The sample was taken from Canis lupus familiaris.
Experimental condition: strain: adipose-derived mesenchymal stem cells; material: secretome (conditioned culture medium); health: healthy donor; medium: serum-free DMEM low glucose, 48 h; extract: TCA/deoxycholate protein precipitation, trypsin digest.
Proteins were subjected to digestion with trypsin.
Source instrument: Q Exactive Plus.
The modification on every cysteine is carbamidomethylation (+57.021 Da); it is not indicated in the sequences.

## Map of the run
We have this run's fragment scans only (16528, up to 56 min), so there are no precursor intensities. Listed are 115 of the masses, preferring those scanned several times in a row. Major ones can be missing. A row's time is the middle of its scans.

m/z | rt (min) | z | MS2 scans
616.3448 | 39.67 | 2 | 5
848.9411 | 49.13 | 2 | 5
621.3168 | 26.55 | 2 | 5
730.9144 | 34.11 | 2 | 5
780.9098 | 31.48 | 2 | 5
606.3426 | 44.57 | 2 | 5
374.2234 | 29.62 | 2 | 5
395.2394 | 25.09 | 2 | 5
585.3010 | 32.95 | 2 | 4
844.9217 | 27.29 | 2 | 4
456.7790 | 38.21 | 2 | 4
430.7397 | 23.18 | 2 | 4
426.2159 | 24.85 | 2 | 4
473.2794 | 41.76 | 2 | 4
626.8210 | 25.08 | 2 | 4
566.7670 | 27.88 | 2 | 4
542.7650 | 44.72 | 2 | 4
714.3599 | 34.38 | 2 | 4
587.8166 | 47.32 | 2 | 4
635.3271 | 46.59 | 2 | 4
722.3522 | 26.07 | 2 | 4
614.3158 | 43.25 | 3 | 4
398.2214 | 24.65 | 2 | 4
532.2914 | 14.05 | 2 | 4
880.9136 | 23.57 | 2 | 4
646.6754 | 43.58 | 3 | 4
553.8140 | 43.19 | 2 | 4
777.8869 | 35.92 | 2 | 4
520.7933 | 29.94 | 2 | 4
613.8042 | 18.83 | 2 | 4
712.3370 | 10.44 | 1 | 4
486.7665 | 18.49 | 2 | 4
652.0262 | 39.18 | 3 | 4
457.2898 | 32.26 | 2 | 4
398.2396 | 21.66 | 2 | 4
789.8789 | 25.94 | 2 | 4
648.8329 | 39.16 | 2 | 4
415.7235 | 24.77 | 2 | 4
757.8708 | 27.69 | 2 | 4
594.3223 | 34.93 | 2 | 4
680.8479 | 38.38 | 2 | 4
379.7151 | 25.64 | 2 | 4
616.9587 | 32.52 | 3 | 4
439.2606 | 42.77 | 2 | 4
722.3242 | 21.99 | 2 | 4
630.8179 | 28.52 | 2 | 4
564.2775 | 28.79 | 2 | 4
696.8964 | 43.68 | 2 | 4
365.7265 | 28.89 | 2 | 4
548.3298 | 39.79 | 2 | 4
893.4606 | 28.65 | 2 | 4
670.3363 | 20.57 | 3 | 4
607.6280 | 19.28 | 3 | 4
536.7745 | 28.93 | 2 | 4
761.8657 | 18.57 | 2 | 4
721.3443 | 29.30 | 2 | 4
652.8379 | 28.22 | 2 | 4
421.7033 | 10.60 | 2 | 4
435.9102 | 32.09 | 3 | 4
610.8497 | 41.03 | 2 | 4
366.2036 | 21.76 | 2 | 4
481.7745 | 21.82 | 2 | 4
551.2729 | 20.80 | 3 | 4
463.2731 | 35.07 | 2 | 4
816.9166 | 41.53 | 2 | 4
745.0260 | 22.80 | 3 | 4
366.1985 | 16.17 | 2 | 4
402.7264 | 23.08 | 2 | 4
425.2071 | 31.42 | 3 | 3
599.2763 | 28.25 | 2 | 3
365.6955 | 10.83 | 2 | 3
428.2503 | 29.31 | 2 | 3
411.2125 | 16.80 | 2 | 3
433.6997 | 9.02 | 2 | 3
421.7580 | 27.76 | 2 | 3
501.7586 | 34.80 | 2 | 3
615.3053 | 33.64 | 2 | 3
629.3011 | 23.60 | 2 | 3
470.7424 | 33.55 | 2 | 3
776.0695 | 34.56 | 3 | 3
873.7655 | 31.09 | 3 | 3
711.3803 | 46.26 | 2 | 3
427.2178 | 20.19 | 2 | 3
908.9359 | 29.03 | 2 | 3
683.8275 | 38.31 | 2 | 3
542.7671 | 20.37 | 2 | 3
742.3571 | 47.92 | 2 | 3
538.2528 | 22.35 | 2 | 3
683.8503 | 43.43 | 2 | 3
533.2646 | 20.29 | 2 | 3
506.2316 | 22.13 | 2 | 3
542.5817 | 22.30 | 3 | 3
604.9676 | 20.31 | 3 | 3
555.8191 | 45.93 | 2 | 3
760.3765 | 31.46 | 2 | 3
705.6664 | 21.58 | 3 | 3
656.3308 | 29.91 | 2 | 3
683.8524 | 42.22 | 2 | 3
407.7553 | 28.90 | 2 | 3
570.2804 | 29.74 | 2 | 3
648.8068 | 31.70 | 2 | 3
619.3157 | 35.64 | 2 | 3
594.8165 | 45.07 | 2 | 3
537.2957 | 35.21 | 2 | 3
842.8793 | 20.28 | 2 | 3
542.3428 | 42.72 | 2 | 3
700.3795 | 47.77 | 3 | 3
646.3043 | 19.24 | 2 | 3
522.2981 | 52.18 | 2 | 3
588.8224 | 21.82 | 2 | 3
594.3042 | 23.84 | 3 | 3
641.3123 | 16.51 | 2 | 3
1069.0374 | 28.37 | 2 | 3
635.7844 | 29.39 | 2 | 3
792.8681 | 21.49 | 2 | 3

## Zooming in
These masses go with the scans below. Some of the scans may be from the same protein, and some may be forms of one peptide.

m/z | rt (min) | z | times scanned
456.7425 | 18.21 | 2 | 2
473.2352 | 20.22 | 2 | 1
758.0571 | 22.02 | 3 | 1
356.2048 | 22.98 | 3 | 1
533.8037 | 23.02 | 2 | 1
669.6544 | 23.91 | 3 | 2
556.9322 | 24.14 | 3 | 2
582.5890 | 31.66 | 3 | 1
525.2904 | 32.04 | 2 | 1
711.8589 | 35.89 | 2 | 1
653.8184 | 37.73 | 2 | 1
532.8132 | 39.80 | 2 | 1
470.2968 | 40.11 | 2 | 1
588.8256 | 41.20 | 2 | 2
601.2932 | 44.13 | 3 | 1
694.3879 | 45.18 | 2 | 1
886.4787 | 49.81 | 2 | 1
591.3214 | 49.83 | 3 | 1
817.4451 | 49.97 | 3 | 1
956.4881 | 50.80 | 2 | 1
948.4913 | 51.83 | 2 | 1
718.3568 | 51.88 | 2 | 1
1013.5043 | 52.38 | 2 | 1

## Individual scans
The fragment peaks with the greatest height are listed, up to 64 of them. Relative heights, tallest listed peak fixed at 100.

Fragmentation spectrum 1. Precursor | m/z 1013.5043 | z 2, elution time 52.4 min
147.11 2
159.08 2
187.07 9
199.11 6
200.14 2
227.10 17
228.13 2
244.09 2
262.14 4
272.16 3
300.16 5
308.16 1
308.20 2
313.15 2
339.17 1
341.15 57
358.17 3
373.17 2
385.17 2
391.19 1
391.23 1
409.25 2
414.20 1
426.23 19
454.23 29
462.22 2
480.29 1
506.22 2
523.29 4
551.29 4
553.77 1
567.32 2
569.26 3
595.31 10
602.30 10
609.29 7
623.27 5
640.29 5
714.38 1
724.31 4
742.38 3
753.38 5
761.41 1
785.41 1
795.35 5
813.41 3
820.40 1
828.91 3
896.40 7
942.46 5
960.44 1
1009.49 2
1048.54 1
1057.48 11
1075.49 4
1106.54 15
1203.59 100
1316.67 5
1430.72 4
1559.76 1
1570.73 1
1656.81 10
Matched peaks: none made
Ranking: unidentified

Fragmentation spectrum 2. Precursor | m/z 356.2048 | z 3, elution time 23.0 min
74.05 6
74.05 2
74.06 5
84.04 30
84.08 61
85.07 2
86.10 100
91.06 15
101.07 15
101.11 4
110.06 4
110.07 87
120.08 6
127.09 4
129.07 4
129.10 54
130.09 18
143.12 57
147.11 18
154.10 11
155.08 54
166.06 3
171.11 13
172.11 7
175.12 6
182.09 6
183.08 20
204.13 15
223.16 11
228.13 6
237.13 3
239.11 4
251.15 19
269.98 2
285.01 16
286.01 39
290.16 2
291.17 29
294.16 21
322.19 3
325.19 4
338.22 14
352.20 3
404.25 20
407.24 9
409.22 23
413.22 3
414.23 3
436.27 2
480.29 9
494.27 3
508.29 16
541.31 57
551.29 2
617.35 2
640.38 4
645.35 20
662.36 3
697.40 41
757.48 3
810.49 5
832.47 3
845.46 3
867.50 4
Matched peaks: 147.11 -> y1; 74.06 -> y1++; 204.13 -> y2; 291.17 -> y3; 404.25 -> y4; 541.31 -> y5; 640.38 -> y6; 697.40 -> y7; 810.49 -> y8; 867.50 -> y9; 129.10 -> y1-H2O; 130.09 -> y1-NH3; 182.09 -> b2-H2O; 183.08 -> b2-NH3; 239.11 -> b3-H2O; 352.20 -> b4-H2O; 409.22 -> b5-H2O; 508.29 -> b6-H2O; 645.35 -> b7-H2O; 845.46 -> b9-H2O; 101.07 -> a1; 172.11 -> a2; 129.07 -> internal AG; 143.12 -> internal GL-CO; 171.11 -> internal GL; 223.16 -> internal HL-CO; 228.13 -> internal GLG; 237.13 -> internal VH; 251.15 -> internal HL; 294.16 -> internal GVH; 407.24 -> internal LGVH; 84.04 -> immonium Q-NH3; 84.08 -> immonium K-NH3; 86.10 -> immonium L/I; 101.11 -> immonium K; 110.07 -> immonium H
Ranking: {"QAGLGVHLSGK": "99%"}
From: Transforming growth factor-beta-induced protein ig-h3 (TGFBI, A0A8I3P2C5)

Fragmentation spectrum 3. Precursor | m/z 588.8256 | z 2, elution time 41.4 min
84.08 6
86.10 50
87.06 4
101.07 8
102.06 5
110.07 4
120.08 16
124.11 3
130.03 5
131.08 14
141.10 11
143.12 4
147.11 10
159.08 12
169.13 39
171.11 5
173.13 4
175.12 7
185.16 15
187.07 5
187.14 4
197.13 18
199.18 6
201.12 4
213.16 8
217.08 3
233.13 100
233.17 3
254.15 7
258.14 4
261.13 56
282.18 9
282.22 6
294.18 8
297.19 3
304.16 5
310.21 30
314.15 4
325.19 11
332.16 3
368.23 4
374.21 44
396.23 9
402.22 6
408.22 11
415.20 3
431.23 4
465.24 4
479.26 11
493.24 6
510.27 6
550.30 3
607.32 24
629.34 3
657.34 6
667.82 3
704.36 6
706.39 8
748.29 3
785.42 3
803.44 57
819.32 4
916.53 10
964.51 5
Matched peaks: 147.11 -> y1; 294.18 -> y2; 408.22 -> y3; 479.26 -> y4; 550.30 -> y5; 607.32 -> y6; 304.16 -> y6++; 706.39 -> y7; 803.44 -> y8; 402.22 -> y8++; 916.53 -> y9; 261.13 -> b2; 374.21 -> b3; 197.13 -> b2-CH4SO; 310.21 -> b3-CH4SO; 233.13 -> a2; 254.15 -> internal PVG; 314.15 -> internal GAAN; 325.19 -> internal PVGA; 396.23 -> internal PVGAA; 510.27 -> internal PVGAAN; 84.08 -> immonium K-NH3; 86.10 -> immonium L/I; 87.06 -> immonium N; 120.08 -> immonium F
Ranking: {"M[+15.9949]ILPVGAANFK": "99%"}
From: phosphopyruvate hydratase (ENO1, A0A8P0PFC0)

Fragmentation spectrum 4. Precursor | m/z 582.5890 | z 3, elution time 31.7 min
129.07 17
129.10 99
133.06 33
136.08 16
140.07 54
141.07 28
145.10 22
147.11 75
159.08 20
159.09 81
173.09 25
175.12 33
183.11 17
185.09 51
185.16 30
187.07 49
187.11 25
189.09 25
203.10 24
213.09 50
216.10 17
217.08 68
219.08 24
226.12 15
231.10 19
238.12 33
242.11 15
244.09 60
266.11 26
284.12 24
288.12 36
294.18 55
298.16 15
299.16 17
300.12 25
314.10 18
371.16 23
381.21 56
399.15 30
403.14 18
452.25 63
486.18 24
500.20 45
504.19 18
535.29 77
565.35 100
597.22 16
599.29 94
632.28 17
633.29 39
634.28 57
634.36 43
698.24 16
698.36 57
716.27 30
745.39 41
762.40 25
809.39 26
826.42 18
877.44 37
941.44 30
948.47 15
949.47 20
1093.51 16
Matched peaks: 147.11 -> y1; 294.18 -> y2; 381.21 -> y3; 452.25 -> y4; 599.29 -> y5; 698.36 -> y6; 826.42 -> y7; 941.44 -> y8; 231.10 -> b2; 129.10 -> y1-H2O; 535.29 -> y5-CH4SO; 809.39 -> y7-NH3; 877.44 -> y8-CH4SO; 948.47 -> y9-CH4SO; 213.09 -> b2-H2O; 284.12 -> b3-H2O; 399.15 -> b4-H2O; 500.20 -> b5-H2O; 716.27 -> b7-H2O; 203.10 -> a2; 288.12 -> internal TAD; 403.14 -> internal ADTD
Ranking: {"ETADTDTADQVM[+15.9949]ASFK": "99%"}
From: Actinin alpha 1 (ACTN1, A0A8C0SG02)

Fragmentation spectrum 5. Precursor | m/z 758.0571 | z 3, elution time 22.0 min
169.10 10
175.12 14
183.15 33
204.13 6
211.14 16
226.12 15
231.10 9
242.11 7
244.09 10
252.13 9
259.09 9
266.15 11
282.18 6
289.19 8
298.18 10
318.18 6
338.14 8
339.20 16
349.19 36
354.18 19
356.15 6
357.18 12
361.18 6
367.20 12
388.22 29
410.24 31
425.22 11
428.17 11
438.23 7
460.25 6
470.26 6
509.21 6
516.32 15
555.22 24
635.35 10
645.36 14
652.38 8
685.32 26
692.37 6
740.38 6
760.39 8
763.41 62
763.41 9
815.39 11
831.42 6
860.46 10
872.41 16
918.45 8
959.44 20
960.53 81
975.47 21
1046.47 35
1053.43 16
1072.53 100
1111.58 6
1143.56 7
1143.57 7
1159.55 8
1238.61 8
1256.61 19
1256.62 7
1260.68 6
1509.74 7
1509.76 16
Matched peaks: 204.13 -> y2; 388.22 -> y4; 516.32 -> y5; 645.36 -> y6; 760.39 -> y7; 831.42 -> y8; 918.45 -> y9; 975.47 -> y10; 1072.53 -> y11; 1143.56 -> y12; 1509.76 -> y16; 169.10 -> b2; 282.18 -> b3; 410.24 -> b4; 635.35 -> b6; 763.41 -> b7; 860.46 -> b8; 1111.58 -> b11-H2O; 226.12 -> internal APG; 242.11 -> internal PGS; 266.15 -> internal PPA; 339.20 -> internal PLQ; 354.18 -> internal QPQ; 367.20 -> internal PPAT; 438.23 -> internal PPATA; 692.37 -> internal PLQPQQ
Ranking: {"APLQPQQPPATAPGSADEKPSGK": "99%"}
From: 26S proteasome non-ATPase regulatory subunit 2 (PSMD2, A0A8C0TS00)

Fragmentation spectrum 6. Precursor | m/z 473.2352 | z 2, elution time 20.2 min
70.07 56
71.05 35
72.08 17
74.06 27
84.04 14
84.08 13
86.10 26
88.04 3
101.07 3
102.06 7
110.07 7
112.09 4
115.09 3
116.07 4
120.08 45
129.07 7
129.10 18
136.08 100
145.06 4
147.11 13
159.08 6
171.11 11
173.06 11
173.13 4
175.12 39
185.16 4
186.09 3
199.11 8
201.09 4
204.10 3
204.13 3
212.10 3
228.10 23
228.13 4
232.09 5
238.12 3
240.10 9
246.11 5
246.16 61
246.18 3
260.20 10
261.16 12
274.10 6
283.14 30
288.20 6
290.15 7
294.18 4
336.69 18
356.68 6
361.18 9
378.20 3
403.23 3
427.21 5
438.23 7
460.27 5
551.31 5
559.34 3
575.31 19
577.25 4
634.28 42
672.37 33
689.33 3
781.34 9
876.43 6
Matched peaks: 175.12 -> y1; 246.16 -> y2; 361.18 -> y3; 575.31 -> y5; 672.37 -> y6; 336.69 -> y6++; 173.06 -> b2; 274.10 -> b3; 88.04 -> a1; 145.06 -> a2; 246.11 -> a3; 70.07 -> immonium P; 74.06 -> immonium T; 86.10 -> immonium L/I; 112.09 -> immonium R-NH3
Ranking: {"DGTPTIDAR": "95%"}
From: Transforming growth factor-beta-induced protein ig-h3 (TGFBI, A0A8I3P2C5)

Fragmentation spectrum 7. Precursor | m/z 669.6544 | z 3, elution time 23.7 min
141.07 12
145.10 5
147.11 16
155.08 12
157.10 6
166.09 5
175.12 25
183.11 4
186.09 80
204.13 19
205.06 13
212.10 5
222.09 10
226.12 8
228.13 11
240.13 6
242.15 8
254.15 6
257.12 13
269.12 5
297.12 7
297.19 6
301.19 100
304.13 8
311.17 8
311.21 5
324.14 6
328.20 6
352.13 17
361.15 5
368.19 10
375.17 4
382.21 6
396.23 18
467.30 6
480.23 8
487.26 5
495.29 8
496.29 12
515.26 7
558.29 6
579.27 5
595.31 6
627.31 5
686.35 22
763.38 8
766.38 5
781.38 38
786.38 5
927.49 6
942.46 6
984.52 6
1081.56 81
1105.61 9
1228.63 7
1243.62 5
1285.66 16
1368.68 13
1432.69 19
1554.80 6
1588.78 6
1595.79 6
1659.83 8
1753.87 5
Matched peaks: none made
Ranking: none found

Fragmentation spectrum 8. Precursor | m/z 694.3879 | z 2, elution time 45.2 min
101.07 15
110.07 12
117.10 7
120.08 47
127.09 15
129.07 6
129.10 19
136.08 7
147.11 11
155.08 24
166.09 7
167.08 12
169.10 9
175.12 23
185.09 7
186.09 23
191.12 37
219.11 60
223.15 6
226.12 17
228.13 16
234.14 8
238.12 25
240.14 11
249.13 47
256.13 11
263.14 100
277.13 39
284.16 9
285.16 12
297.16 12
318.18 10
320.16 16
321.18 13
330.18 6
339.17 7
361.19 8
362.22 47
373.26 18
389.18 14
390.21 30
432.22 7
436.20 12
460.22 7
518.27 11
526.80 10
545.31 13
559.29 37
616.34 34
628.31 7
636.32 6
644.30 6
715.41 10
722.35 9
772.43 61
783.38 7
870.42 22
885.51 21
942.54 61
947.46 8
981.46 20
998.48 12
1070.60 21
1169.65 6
Matched peaks: 175.12 -> y1; 373.26 -> y3; 545.31 -> y5; 715.41 -> y7; 885.51 -> y9; 942.54 -> y10; 1070.60 -> y11; 219.11 -> b2; 318.18 -> b3; 616.34 -> b6; 772.43 -> b8; 526.80 -> y11-H2O++; 191.12 -> a2; 228.13 -> internal GLG; 432.22 -> internal FVQG; 101.07 -> immonium Q; 120.08 -> immonium F
Ranking: {"AFVQGLGVAGDVVR": "99%"}
From: Glypican-1 (GPC1, A0A8P0PP94)

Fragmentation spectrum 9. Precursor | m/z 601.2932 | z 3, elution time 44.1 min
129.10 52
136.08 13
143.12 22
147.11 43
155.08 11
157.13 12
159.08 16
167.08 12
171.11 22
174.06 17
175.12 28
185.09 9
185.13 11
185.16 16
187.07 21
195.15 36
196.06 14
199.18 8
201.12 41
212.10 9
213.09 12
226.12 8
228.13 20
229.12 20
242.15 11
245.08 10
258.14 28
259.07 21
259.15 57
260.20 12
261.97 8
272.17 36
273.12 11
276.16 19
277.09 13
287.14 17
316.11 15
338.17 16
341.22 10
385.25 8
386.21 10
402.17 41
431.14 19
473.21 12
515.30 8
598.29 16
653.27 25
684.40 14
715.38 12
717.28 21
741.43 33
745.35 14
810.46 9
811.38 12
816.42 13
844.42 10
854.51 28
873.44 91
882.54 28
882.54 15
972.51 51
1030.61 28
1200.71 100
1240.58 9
Matched peaks: 147.11 -> y1; 276.16 -> y2; 715.38 -> y6; 816.42 -> y7; 873.44 -> y8; 972.51 -> y9; 174.06 -> b1; 287.14 -> b2; 402.17 -> b3; 473.21 -> b4; 717.28 -> b6; 129.10 -> y1-H2O; 258.14 -> y2-H2O; 338.17 -> b3-CH4SO; 653.27 -> b6-CH4SO; 259.15 -> a2; 316.11 -> internal DAE; 386.21 -> internal GTAR; 431.14 -> internal DAED
Ranking: {"[+26.0157]-M[+15.9949]LDAEDIVGTARPDEK": "90%"}
From: Actinin alpha 1 (ACTN1, A0A8C0SG02)

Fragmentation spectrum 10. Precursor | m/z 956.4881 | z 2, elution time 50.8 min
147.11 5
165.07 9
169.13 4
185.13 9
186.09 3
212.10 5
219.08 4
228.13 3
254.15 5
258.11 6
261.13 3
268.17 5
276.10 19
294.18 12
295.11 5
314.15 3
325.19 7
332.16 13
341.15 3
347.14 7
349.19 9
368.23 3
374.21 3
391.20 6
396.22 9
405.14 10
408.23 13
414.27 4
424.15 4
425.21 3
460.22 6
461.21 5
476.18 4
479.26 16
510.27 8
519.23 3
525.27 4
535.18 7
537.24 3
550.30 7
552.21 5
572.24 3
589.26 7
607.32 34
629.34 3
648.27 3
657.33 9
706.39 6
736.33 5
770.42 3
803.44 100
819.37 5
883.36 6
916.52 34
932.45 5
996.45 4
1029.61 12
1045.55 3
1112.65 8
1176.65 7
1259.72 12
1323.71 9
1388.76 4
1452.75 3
Relative to scan 3, this peptide measures about 735.33 Da heavier. The peaks in common include that scan's y1, y2, y4, y5, y6, y7, y8 and y9. Moved by the same mass: that scan's b2 to 996.45 (b8 here).
Matched peaks: 147.11 -> y1; 294.18 -> y2; 479.26 -> y4; 550.30 -> y5; 607.32 -> y6; 706.39 -> y7; 803.44 -> y8; 916.52 -> y9; 1029.61 -> y10; 1176.65 -> y11; 1323.71 -> y12; 1452.75 -> y13; 185.13 -> b2; 332.16 -> b3; 460.22 -> b4; 589.26 -> b5; 736.33 -> b6; 883.36 -> b7; 996.45 -> b8; 391.20 -> y3-NH3; 1112.65 -> y11-CH4SO; 1259.72 -> y12-CH4SO; 1388.76 -> y13-CH4SO; 268.17 -> b3-CH4SO; 396.22 -> b4-CH4SO; 525.27 -> b5-CH4SO; 572.24 -> b5-NH3; 819.37 -> b7-CH4SO; 932.45 -> b8-CH4SO; 186.09 -> internal AN; 219.08 -> internal AM[+15.9949]; 228.13 -> internal VGA; 254.15 -> internal PVG; 258.11 -> internal QE; 261.13 -> internal M[+15.9949]I; 276.10 -> internal M[+15.9949]Q; 295.11 -> internal FM[+15.9949]; 314.15 -> internal GAAN; 325.19 -> internal PVGA; 347.14 -> internal AM[+15.9949]Q; 374.21 -> internal M[+15.9949]IL; 424.15 -> internal EFM[+15.9949]; 476.18 -> internal AM[+15.9949]QE; 510.27 -> internal PVGAAN; 537.24 -> internal EFM[+15.9949]I; 552.21 -> internal M[+15.9949]QEF
Ranking: {"LAM[+15.9949]QEFM[+15.9949]ILPVGAANFK": "99%"}
From: phosphopyruvate hydratase (ENO1, A0A8P0PFC0)

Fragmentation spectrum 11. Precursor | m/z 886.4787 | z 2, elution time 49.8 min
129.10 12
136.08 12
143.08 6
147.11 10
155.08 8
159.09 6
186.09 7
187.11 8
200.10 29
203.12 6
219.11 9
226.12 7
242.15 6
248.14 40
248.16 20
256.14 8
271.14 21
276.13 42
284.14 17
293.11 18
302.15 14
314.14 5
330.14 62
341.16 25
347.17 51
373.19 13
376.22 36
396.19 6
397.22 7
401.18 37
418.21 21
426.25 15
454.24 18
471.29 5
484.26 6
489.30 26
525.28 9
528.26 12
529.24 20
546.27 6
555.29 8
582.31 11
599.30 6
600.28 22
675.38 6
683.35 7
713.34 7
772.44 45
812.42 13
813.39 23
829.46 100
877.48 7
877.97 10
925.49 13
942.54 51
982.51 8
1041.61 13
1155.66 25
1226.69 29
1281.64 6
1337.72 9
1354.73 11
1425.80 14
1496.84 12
Matched peaks: 147.11 -> y1; 248.16 -> y2; 376.22 -> y3; 489.30 -> y4; 675.38 -> y5; 772.44 -> y6; 829.46 -> y7; 942.54 -> y8; 1041.61 -> y9; 1155.66 -> y10; 1226.69 -> y11; 1425.80 -> y13; 1496.84 -> y14; 276.13 -> b2; 347.17 -> b3; 418.21 -> b4; 546.27 -> b5; 129.10 -> y1-H2O; 471.29 -> y4-H2O; 1337.72 -> y12-NH3; 330.14 -> b3-NH3; 401.18 -> b4-NH3; 528.26 -> b5-H2O; 529.24 -> b5-NH3; 599.30 -> b6-H2O; 600.28 -> b6-NH3; 713.34 -> b7-H2O; 813.39 -> b8-NH3; 925.49 -> b9-H2O; 982.51 -> b10-H2O; 248.14 -> a2; 877.48 -> precursor-H2O++; 877.97 -> precursor-NH3++; 143.08 -> internal AA; 155.08 -> internal GP; 186.09 -> internal AN; 200.10 -> internal AQ; 219.11 -> internal FA; 242.15 -> internal IQ; 256.14 -> internal PW-CO; 271.14 -> internal AAQ; 284.14 -> internal PW; 341.16 -> internal GPW; 397.22 -> internal PWI; 454.24 -> internal IGPW; 525.28 -> internal PWIQ; 159.09 -> immonium W
Ranking: {"QFAAQANVIGPWIQTK": "99%"}
From: Actinin alpha 1 (ACTN1, A0A8C0SG02)

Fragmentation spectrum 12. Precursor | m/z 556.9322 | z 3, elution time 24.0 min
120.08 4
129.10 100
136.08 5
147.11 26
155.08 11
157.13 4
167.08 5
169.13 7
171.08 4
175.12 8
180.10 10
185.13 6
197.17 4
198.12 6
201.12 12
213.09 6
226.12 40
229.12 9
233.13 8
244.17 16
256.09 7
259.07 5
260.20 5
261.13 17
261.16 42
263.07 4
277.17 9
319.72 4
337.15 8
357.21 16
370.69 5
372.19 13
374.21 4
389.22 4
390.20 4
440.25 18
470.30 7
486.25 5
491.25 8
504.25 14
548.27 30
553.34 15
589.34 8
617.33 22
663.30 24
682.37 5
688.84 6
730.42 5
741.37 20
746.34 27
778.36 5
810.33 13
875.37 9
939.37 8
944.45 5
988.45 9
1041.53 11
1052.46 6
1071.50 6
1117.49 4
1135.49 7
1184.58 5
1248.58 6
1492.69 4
Matched peaks: 147.11 -> y1; 261.16 -> y2; 390.20 -> y3; 491.25 -> y4; 548.27 -> y5; 663.30 -> y6; 810.33 -> y7; 939.37 -> y8; 1052.46 -> y9; 778.36 -> y13++; 229.12 -> b2; 357.21 -> b3; 470.30 -> b4; 617.33 -> b5; 730.42 -> b6; 129.10 -> y1-H2O; 372.19 -> y3-H2O; 875.37 -> y8-CH4SO; 988.45 -> y9-CH4SO; 1135.49 -> y10-CH4SO; 1248.58 -> y11-CH4SO; 553.34 -> b5-CH4SO; 201.12 -> a2; 589.34 -> a5; 374.21 -> internal LM[+15.9949]I; 389.22 -> internal KLM[+15.9949]; 504.25 -> internal DKLM[+15.9949]
Ranking: {"IDKLM[+15.9949]IEM[+15.9949]DGTENK": "99%"}
From: phosphopyruvate hydratase (ENO1, A0A8P0PFC0)

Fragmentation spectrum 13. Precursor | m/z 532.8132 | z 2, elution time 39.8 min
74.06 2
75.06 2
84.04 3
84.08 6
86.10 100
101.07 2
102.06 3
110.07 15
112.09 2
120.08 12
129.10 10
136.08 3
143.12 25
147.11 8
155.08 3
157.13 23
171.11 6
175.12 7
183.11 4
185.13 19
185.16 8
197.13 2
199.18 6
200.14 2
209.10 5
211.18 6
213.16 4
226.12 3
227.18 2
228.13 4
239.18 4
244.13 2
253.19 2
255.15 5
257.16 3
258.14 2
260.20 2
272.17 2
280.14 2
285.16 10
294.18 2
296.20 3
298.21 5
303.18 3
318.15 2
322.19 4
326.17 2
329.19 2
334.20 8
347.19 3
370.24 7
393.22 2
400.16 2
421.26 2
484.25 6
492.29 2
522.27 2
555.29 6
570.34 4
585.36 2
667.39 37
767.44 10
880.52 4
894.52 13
Matched peaks: 175.12 -> y1; 272.17 -> y2; 329.19 -> y3; 570.34 -> y6; 667.39 -> y7; 334.20 -> y7++; 894.52 -> y10; 171.11 -> b2; 228.13 -> b3; 285.16 -> b4; 255.15 -> y2-NH3; 143.12 -> a2; 200.14 -> a3; 257.16 -> a4; 155.08 -> internal PG; 157.13 -> internal AL-CO; 185.13 -> internal AL; 226.12 -> internal PGA; 86.10 -> immonium L/I; 112.09 -> immonium R-NH3
Ranking: {"GIGGLPGALGPR": "99%"}
From: Collagen type VIII alpha 1 chain (CMSS1, A0A8C0P1A4)

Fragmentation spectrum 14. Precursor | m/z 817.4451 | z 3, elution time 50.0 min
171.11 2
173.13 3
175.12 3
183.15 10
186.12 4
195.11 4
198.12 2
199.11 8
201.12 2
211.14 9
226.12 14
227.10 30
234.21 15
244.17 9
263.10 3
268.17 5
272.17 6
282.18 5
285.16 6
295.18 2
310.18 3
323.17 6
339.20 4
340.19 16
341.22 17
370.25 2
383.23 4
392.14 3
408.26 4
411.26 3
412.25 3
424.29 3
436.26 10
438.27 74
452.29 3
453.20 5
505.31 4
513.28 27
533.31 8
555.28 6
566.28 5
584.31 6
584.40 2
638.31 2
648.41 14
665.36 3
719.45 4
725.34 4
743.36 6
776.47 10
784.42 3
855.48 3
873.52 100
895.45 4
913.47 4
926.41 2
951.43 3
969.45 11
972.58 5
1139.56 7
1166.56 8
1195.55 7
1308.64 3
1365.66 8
Matched peaks: 244.17 -> y2; 341.22 -> y3; 438.27 -> y4; 648.41 -> y6; 719.45 -> y7; 776.47 -> y8; 873.52 -> y9; 972.58 -> y10; 171.11 -> b2; 268.17 -> b3; 452.29 -> b5; 913.47 -> b10; 1139.56 -> b12; 1365.66 -> b14; 895.45 -> b10-H2O; 424.29 -> a5; 183.15 -> internal IP-CO; 195.11 -> internal PP; 199.11 -> internal PE-CO; 211.14 -> internal IP; 226.12 -> internal PGA; 227.10 -> internal PE; 282.18 -> internal PLA; 323.17 -> internal PGAP; 339.20 -> internal GAPL; 340.19 -> internal PEL; 383.23 -> internal PLAT; 436.26 -> internal PGAPL; 453.20 -> internal PEPE; 533.31 -> internal PGAPLP; 555.28 -> internal PLATGD; 566.28 -> internal PEPEL
Ranking: {"GIPLATGDTSPEPELVPGAPLPPPK": "99%"}
From: Eukaryotic translation initiation factor 3 subunit G (EIF3G, A0A8C0TEQ5)

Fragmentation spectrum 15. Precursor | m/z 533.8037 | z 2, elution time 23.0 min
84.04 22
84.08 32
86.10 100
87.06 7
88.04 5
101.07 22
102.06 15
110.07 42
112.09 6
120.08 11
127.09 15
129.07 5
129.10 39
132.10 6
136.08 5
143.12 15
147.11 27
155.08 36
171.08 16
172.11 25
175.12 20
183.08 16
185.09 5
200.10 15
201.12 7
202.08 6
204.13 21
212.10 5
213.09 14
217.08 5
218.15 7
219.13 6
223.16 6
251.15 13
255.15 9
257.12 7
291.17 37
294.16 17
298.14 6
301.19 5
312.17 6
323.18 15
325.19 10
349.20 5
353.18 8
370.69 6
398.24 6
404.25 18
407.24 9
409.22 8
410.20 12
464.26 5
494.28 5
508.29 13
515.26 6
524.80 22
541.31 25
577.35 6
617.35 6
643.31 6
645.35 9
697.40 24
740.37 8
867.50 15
Same neutral mass as scan 2, at another charge and at about the same time. Shared peaks include that scan's y1, y2, y3, y4, y5, y7 and y9.
Matched peaks: 147.11 -> y1; 204.13 -> y2; 291.17 -> y3; 404.25 -> y4; 541.31 -> y5; 697.40 -> y7; 349.20 -> y7++; 867.50 -> y9; 200.10 -> b2; 257.12 -> b3; 129.10 -> y1-H2O; 183.08 -> b2-NH3; 353.18 -> b4-NH3; 409.22 -> b5-H2O; 410.20 -> b5-NH3; 508.29 -> b6-H2O; 645.35 -> b7-H2O; 323.18 -> b7-H2O++; 101.07 -> a1; 172.11 -> a2; 524.80 -> precursor-H2O++; 129.07 -> internal AG; 201.12 -> internal LS; 223.16 -> internal HL-CO; 251.15 -> internal HL; 294.16 -> internal GVH; 407.24 -> internal LGVH; 84.04 -> immonium Q-NH3; 84.08 -> immonium K-NH3; 86.10 -> immonium L/I; 110.07 -> immonium H
Ranking: {"QAGLGVHLSGK": "99%"}
From: Transforming growth factor-beta-induced protein ig-h3 (TGFBI, A0A8I3P2C5)

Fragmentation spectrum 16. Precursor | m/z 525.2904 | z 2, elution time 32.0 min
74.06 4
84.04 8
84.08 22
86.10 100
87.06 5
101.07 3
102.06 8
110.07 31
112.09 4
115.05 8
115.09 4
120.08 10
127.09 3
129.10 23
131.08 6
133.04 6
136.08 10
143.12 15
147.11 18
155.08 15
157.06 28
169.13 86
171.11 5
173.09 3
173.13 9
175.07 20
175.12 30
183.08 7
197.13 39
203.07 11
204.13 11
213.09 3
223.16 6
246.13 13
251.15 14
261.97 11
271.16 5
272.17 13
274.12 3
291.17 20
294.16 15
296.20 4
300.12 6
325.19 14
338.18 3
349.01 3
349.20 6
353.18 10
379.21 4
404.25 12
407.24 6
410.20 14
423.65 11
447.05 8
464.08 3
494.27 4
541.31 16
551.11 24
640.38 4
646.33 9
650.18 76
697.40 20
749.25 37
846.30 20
Relative to scan 2, the neutral mass is about 17.03 Da lighter. Recurring here: scan 2's y1, y2, y3, y4, y5, y6 and y7.
Matched peaks: 147.11 -> y1; 204.13 -> y2; 291.17 -> y3; 404.25 -> y4; 541.31 -> y5; 271.16 -> y5++; 640.38 -> y6; 697.40 -> y7; 349.20 -> y7++; 183.08 -> b2; 353.18 -> b4; 410.20 -> b5; 646.33 -> b7; 129.10 -> y1-H2O; 84.04 -> a1; 155.08 -> a2; 325.19 -> a4; 294.16 -> internal GVH; 338.18 -> internal HLS; 407.24 -> internal LGVH; 84.08 -> immonium K-NH3; 86.10 -> immonium L/I; 101.07 -> immonium Q; 110.07 -> immonium H
Ranking: {"[-17.0265]-QAGLGVHLSGK": "99%"}
From: Transforming growth factor-beta-induced protein ig-h3 (TGFBI, A0A8I3P2C5)

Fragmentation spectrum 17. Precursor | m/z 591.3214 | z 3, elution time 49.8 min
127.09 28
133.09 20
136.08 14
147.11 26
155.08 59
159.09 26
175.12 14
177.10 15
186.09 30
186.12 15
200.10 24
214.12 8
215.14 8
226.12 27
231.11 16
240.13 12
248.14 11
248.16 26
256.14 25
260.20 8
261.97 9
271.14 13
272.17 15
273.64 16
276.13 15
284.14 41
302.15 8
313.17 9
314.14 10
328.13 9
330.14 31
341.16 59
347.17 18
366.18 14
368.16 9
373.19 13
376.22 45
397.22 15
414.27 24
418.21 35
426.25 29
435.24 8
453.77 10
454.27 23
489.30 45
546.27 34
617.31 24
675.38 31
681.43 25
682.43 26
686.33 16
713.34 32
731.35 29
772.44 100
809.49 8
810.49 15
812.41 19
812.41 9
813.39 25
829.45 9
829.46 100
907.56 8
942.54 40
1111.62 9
The same neutral mass as scan 11, at another charge and at about the same time. Shared peaks include that scan's y1, y2, y3, y4, y5, y6, y7 and y8.
Matched peaks: 147.11 -> y1; 248.16 -> y2; 376.22 -> y3; 489.30 -> y4; 675.38 -> y5; 772.44 -> y6; 829.46 -> y7; 942.54 -> y8; 276.13 -> b2; 347.17 -> b3; 418.21 -> b4; 546.27 -> b5; 617.31 -> b6; 731.35 -> b7; 330.14 -> b3-NH3; 713.34 -> b7-H2O; 812.41 -> b8-H2O; 813.39 -> b8-NH3; 248.14 -> a2; 127.09 -> internal GP-CO; 155.08 -> internal GP; 186.09 -> internal AN; 186.12 -> internal NV-CO; 200.10 -> internal AQ; 214.12 -> internal NV; 256.14 -> internal PW-CO; 271.14 -> internal AAQ; 284.14 -> internal PW; 314.14 -> internal QAN; 341.16 -> internal GPW; 397.22 -> internal PWI; 159.09 -> immonium W
Ranking: {"QFAAQANVIGPWIQTK": "99%"}
From: Actinin alpha 1 (ACTN1, A0A8C0SG02)

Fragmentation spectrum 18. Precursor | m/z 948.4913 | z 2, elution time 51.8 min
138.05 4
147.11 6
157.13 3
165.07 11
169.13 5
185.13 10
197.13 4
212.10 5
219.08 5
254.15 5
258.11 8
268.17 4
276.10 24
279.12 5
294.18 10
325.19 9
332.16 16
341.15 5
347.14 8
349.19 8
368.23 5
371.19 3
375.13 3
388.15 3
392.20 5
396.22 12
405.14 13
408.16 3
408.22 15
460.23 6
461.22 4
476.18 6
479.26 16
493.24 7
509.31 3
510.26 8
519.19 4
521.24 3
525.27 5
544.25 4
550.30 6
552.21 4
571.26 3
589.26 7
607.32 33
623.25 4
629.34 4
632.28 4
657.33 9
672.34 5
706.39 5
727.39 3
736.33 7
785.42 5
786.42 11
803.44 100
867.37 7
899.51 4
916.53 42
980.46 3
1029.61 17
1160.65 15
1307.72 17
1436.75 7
Compared with scan 10, this peptide measures about 15.99 Da lighter. The peaks in common include scan 10's y2, y4, y5, y6, y7, y8, y9 and y10. Shifted by that mass: scan 10's b7 to 867.37, b8 to 980.46, y11 to 1160.65, y12 to 1307.72, y13 to 1436.75.
Matched peaks: 147.11 -> y1; 294.18 -> y2; 408.22 -> y3; 479.26 -> y4; 550.30 -> y5; 607.32 -> y6; 706.39 -> y7; 803.44 -> y8; 916.53 -> y9; 1029.61 -> y10; 1160.65 -> y11; 1307.72 -> y12; 1436.75 -> y13; 185.13 -> b2; 332.16 -> b3; 460.23 -> b4; 589.26 -> b5; 736.33 -> b6; 867.37 -> b7; 980.46 -> b8; 786.42 -> y8-NH3; 899.51 -> y9-NH3; 268.17 -> b3-CH4SO; 396.22 -> b4-CH4SO; 525.27 -> b5-CH4SO; 571.26 -> b5-H2O; 672.34 -> b6-CH4SO; 157.13 -> a2; 169.13 -> internal PV-CO; 197.13 -> internal PV; 219.08 -> internal AM[+15.9949]; 254.15 -> internal PVG; 258.11 -> internal QE; 276.10 -> internal M[+15.9949]Q; 279.12 -> internal FM; 325.19 -> internal PVGA; 347.14 -> internal AM[+15.9949]Q; 392.20 -> internal FMI; 408.16 -> internal EFM; 476.18 -> internal AM[+15.9949]QE; 510.26 -> internal PVGAAN; 521.24 -> internal EFMI; 552.21 -> internal M[+15.9949]QEF
Ranking: {"LAM[+15.9949]QEFMILPVGAANFK": "99%"}
From: phosphopyruvate hydratase (ENO1, A0A8P0PFC0)

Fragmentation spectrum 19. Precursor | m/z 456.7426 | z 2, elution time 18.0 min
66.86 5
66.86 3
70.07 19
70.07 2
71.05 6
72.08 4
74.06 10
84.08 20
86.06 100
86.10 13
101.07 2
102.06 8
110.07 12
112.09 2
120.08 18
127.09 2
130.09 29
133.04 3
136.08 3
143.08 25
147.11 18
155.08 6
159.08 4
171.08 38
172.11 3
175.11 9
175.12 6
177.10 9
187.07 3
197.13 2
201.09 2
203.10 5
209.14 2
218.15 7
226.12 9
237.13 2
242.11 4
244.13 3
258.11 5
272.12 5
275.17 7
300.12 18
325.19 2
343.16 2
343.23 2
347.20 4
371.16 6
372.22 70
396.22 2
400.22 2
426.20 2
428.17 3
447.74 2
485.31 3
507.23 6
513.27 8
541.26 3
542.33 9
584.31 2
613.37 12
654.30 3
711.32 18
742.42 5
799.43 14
Matched peaks: 147.11 -> y1; 218.15 -> y2; 275.17 -> y3; 372.22 -> y4; 485.31 -> y5; 542.33 -> y6; 155.08 -> b2; 371.16 -> b4; 428.17 -> b5; 541.26 -> b6; 130.09 -> y1-NH3; 127.09 -> a2; 343.16 -> a4; 513.27 -> a6; 447.74 -> precursor-H2O++; 226.12 -> internal PGA; 325.19 -> internal GIPG; 70.07 -> immonium P; 74.06 -> immonium T; 84.08 -> immonium K-NH3; 86.10 -> immonium L/I
Ranking: {"PGTDGIPGAK": "99%"}
From: Collagen type II alpha 1 chain (COL2A1, A0A8C0PFU8)

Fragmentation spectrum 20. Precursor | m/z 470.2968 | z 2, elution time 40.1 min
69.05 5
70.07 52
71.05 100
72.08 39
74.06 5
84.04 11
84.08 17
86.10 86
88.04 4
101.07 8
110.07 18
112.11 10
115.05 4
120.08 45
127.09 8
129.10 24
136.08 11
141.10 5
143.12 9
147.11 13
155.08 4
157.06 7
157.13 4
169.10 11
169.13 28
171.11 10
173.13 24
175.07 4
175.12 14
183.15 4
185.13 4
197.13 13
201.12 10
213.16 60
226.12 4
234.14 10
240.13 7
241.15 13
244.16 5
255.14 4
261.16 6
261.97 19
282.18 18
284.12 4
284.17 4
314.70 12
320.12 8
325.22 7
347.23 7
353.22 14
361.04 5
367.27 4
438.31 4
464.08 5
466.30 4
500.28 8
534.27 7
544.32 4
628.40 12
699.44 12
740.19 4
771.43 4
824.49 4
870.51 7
Matched peaks: 147.11 -> y1; 234.14 -> y2; 347.23 -> y3; 628.40 -> y6; 314.70 -> y6++; 699.44 -> y7; 241.15 -> b2; 129.10 -> y1-H2O; 213.16 -> a2; 240.13 -> internal APA; 282.18 -> internal IAP; 353.22 -> internal IAPA; 70.07 -> immonium P; 74.06 -> immonium T; 84.08 -> immonium K-NH3; 86.10 -> immonium L/I
Ranking: {"[+26.0157]-TIAPALISK": "45%", "something unlisted": "55%"}
From: phosphopyruvate hydratase (ENO1, A0A8P0PFC0), if the peptide is right

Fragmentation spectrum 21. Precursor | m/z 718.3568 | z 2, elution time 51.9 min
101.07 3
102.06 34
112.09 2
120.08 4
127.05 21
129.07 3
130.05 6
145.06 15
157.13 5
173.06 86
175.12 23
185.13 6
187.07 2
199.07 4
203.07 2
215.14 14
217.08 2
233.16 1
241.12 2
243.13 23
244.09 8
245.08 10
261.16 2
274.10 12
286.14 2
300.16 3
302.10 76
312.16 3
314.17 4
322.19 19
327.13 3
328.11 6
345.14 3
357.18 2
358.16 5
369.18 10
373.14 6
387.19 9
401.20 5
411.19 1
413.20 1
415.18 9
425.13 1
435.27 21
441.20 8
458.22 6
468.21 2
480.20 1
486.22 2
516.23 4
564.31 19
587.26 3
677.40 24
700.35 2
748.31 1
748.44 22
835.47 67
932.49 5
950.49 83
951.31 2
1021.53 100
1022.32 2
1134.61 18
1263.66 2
Matched peaks: 175.12 -> y1; 322.19 -> y2; 435.27 -> y3; 564.31 -> y4; 677.40 -> y5; 748.44 -> y6; 835.47 -> y7; 950.49 -> y8; 1021.53 -> y9; 1134.61 -> y10; 1263.66 -> y11; 173.06 -> b2; 302.10 -> b3; 415.18 -> b4; 486.22 -> b5; 932.49 -> y8-H2O; 468.21 -> b5-H2O; 145.06 -> a2; 274.10 -> a3; 387.19 -> a4; 458.22 -> a5; 157.13 -> internal LA-CO; 185.13 -> internal LA; 187.07 -> internal AD; 203.07 -> internal DS; 215.14 -> internal EL-CO; 217.08 -> internal DE-CO; 233.16 -> internal IF-CO; 243.13 -> internal EL; 245.08 -> internal DE; 261.16 -> internal IF; 300.16 -> internal LAD; 314.17 -> internal ELA; 345.14 -> internal ADSA; 358.16 -> internal DEL; 401.20 -> internal SALE; 102.06 -> immonium E; 112.09 -> immonium R-NH3; 120.08 -> immonium F
Ranking: {"GDELADSALEIFR": "99%"}
From: Transforming growth factor-beta-induced protein ig-h3 (TGFBI, A0A8I3P2C5)

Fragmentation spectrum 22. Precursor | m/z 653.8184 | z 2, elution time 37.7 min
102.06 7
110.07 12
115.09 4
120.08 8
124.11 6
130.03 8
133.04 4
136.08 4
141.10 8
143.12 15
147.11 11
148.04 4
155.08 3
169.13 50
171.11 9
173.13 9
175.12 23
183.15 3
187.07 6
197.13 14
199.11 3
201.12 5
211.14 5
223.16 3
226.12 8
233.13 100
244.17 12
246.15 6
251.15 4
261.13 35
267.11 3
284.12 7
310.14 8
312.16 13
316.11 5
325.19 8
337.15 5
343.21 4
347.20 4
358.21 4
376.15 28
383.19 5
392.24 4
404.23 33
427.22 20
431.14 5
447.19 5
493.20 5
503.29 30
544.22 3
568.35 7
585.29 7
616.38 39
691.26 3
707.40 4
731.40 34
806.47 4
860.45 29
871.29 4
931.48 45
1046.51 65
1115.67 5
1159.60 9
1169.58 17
Matched peaks: 175.12 -> y1; 246.15 -> y2; 347.20 -> y3; 404.23 -> y4; 503.29 -> y5; 616.38 -> y6; 731.40 -> y7; 860.45 -> y8; 931.48 -> y9; 1046.51 -> y10; 1159.60 -> y11; 261.13 -> b2; 376.15 -> b3; 447.19 -> b4; 691.26 -> b6; 197.13 -> b2-CH4SO; 312.16 -> b3-CH4SO; 383.19 -> b4-CH4SO; 233.13 -> a2; 187.07 -> internal DA; 316.11 -> internal DAE; 431.14 -> internal DAED; 102.06 -> immonium E
Ranking: {"M[+15.9949]LDAEDIVGTAR": "99%"}
From: Actinin alpha 1 (ACTN1, A0A8C0SG02)

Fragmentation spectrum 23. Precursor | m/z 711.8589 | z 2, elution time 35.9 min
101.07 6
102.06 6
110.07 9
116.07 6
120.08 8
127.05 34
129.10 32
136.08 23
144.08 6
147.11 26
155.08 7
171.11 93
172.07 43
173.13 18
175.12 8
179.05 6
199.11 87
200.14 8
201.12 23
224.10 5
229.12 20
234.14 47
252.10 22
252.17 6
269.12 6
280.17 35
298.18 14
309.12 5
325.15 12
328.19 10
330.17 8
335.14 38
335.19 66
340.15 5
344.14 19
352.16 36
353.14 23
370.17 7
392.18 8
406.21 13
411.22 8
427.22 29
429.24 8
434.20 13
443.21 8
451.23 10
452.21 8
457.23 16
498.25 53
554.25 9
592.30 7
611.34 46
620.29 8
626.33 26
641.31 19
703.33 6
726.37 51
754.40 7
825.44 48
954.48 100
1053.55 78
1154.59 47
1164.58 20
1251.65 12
Matched peaks: 147.11 -> y1; 234.14 -> y2; 335.19 -> y3; 498.25 -> y4; 611.34 -> y5; 726.37 -> y6; 825.44 -> y7; 954.48 -> y8; 1053.55 -> y9; 1154.59 -> y10; 1251.65 -> y11; 626.33 -> y11++; 172.07 -> b2; 269.12 -> b3; 370.17 -> b4; 129.10 -> y1-H2O; 252.10 -> b3-NH3; 352.16 -> b4-H2O; 353.14 -> b4-NH3; 451.23 -> b5-H2O; 452.21 -> b5-NH3; 144.08 -> a2; 171.11 -> internal PT-CO; 173.13 -> internal TV-CO; 199.11 -> internal PT; 201.12 -> internal TV; 229.12 -> internal VE; 280.17 -> internal PTV-H2O; 298.18 -> internal PTV; 328.19 -> internal VEV; 330.17 -> internal TVE; 344.14 -> internal EVD; 392.18 -> internal DLY; 427.22 -> internal PTVE; 429.24 -> internal TVEV; 443.21 -> internal VEVD; 457.23 -> internal EVDL; 641.31 -> internal PTVEVD; 102.06 -> immonium E; 136.08 -> immonium Y
Ranking: {"GNPTVEVDLYTSK": "99%"}
From: phosphopyruvate hydratase (ENO1, A0A8P0PFC0)

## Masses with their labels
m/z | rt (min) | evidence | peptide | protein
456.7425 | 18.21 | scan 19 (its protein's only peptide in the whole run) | PGTDGIPGAK | COL2A1 (rests on one peptide)
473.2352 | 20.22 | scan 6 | DGTPTIDAR | TGFBI
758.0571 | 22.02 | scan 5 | APLQPQQPPATAPGSADEKPSGK | PSMD2
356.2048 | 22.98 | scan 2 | QAGLGVHLSGK | TGFBI
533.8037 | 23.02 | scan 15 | QAGLGVHLSGK | TGFBI
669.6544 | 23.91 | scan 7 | unassigned | -
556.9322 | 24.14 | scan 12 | IDKLM[+15.9949]IEM[+15.9949]DGTENK | ENO1
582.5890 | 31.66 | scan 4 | ETADTDTADQVM[+15.9949]ASFK | ACTN1
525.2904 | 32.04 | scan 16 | [-17.0265]-QAGLGVHLSGK | TGFBI
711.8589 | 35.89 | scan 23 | GNPTVEVDLYTSK | ENO1
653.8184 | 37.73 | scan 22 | M[+15.9949]LDAEDIVGTAR | ACTN1
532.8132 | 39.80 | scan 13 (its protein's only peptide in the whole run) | GIGGLPGALGPR | CMSS1 (rests on one peptide)
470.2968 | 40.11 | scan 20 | [+26.0157]-TIAPALISK (only a guess) | ENO1, if the peptide is right
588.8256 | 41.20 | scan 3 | M[+15.9949]ILPVGAANFK | ENO1
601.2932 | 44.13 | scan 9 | [+26.0157]-M[+15.9949]LDAEDIVGTARPDEK | ACTN1
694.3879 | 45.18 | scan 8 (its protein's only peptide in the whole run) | AFVQGLGVAGDVVR | GPC1 (rests on one peptide)
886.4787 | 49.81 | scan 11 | QFAAQANVIGPWIQTK | ACTN1
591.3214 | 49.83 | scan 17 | QFAAQANVIGPWIQTK | ACTN1
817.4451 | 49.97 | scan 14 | GIPLATGDTSPEPELVPGAPLPPPK | EIF3G
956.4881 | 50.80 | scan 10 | LAM[+15.9949]QEFM[+15.9949]ILPVGAANFK | ENO1
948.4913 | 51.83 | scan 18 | LAM[+15.9949]QEFMILPVGAANFK | ENO1
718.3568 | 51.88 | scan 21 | GDELADSALEIFR | TGFBI
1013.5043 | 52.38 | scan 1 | unassigned | -

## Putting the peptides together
- Scans 2, 6, 15, 16 and 21: 3 peptides of Transforming growth factor-beta-induced protein ig-h3 (TGFBI, A0A8I3P2C5). These scans cover residues 541-551, 566-574 and 787-799 of its 827 residues.
- Scans 3, 10, 12, 18 and 23: 4 peptides of phosphopyruvate hydratase (ENO1, A0A8P0PFC0). These scans cover residues 22-34, 96-109 and 169-185 of its 440 residues. Scan 20 may belong here too.
- Scans 4, 9, 11, 17 and 22: 4 peptides of Actinin alpha 1 (ACTN1, A0A8C0SG02). These scans cover residues 221-236, 634-649 and 841-856 of its 914 residues.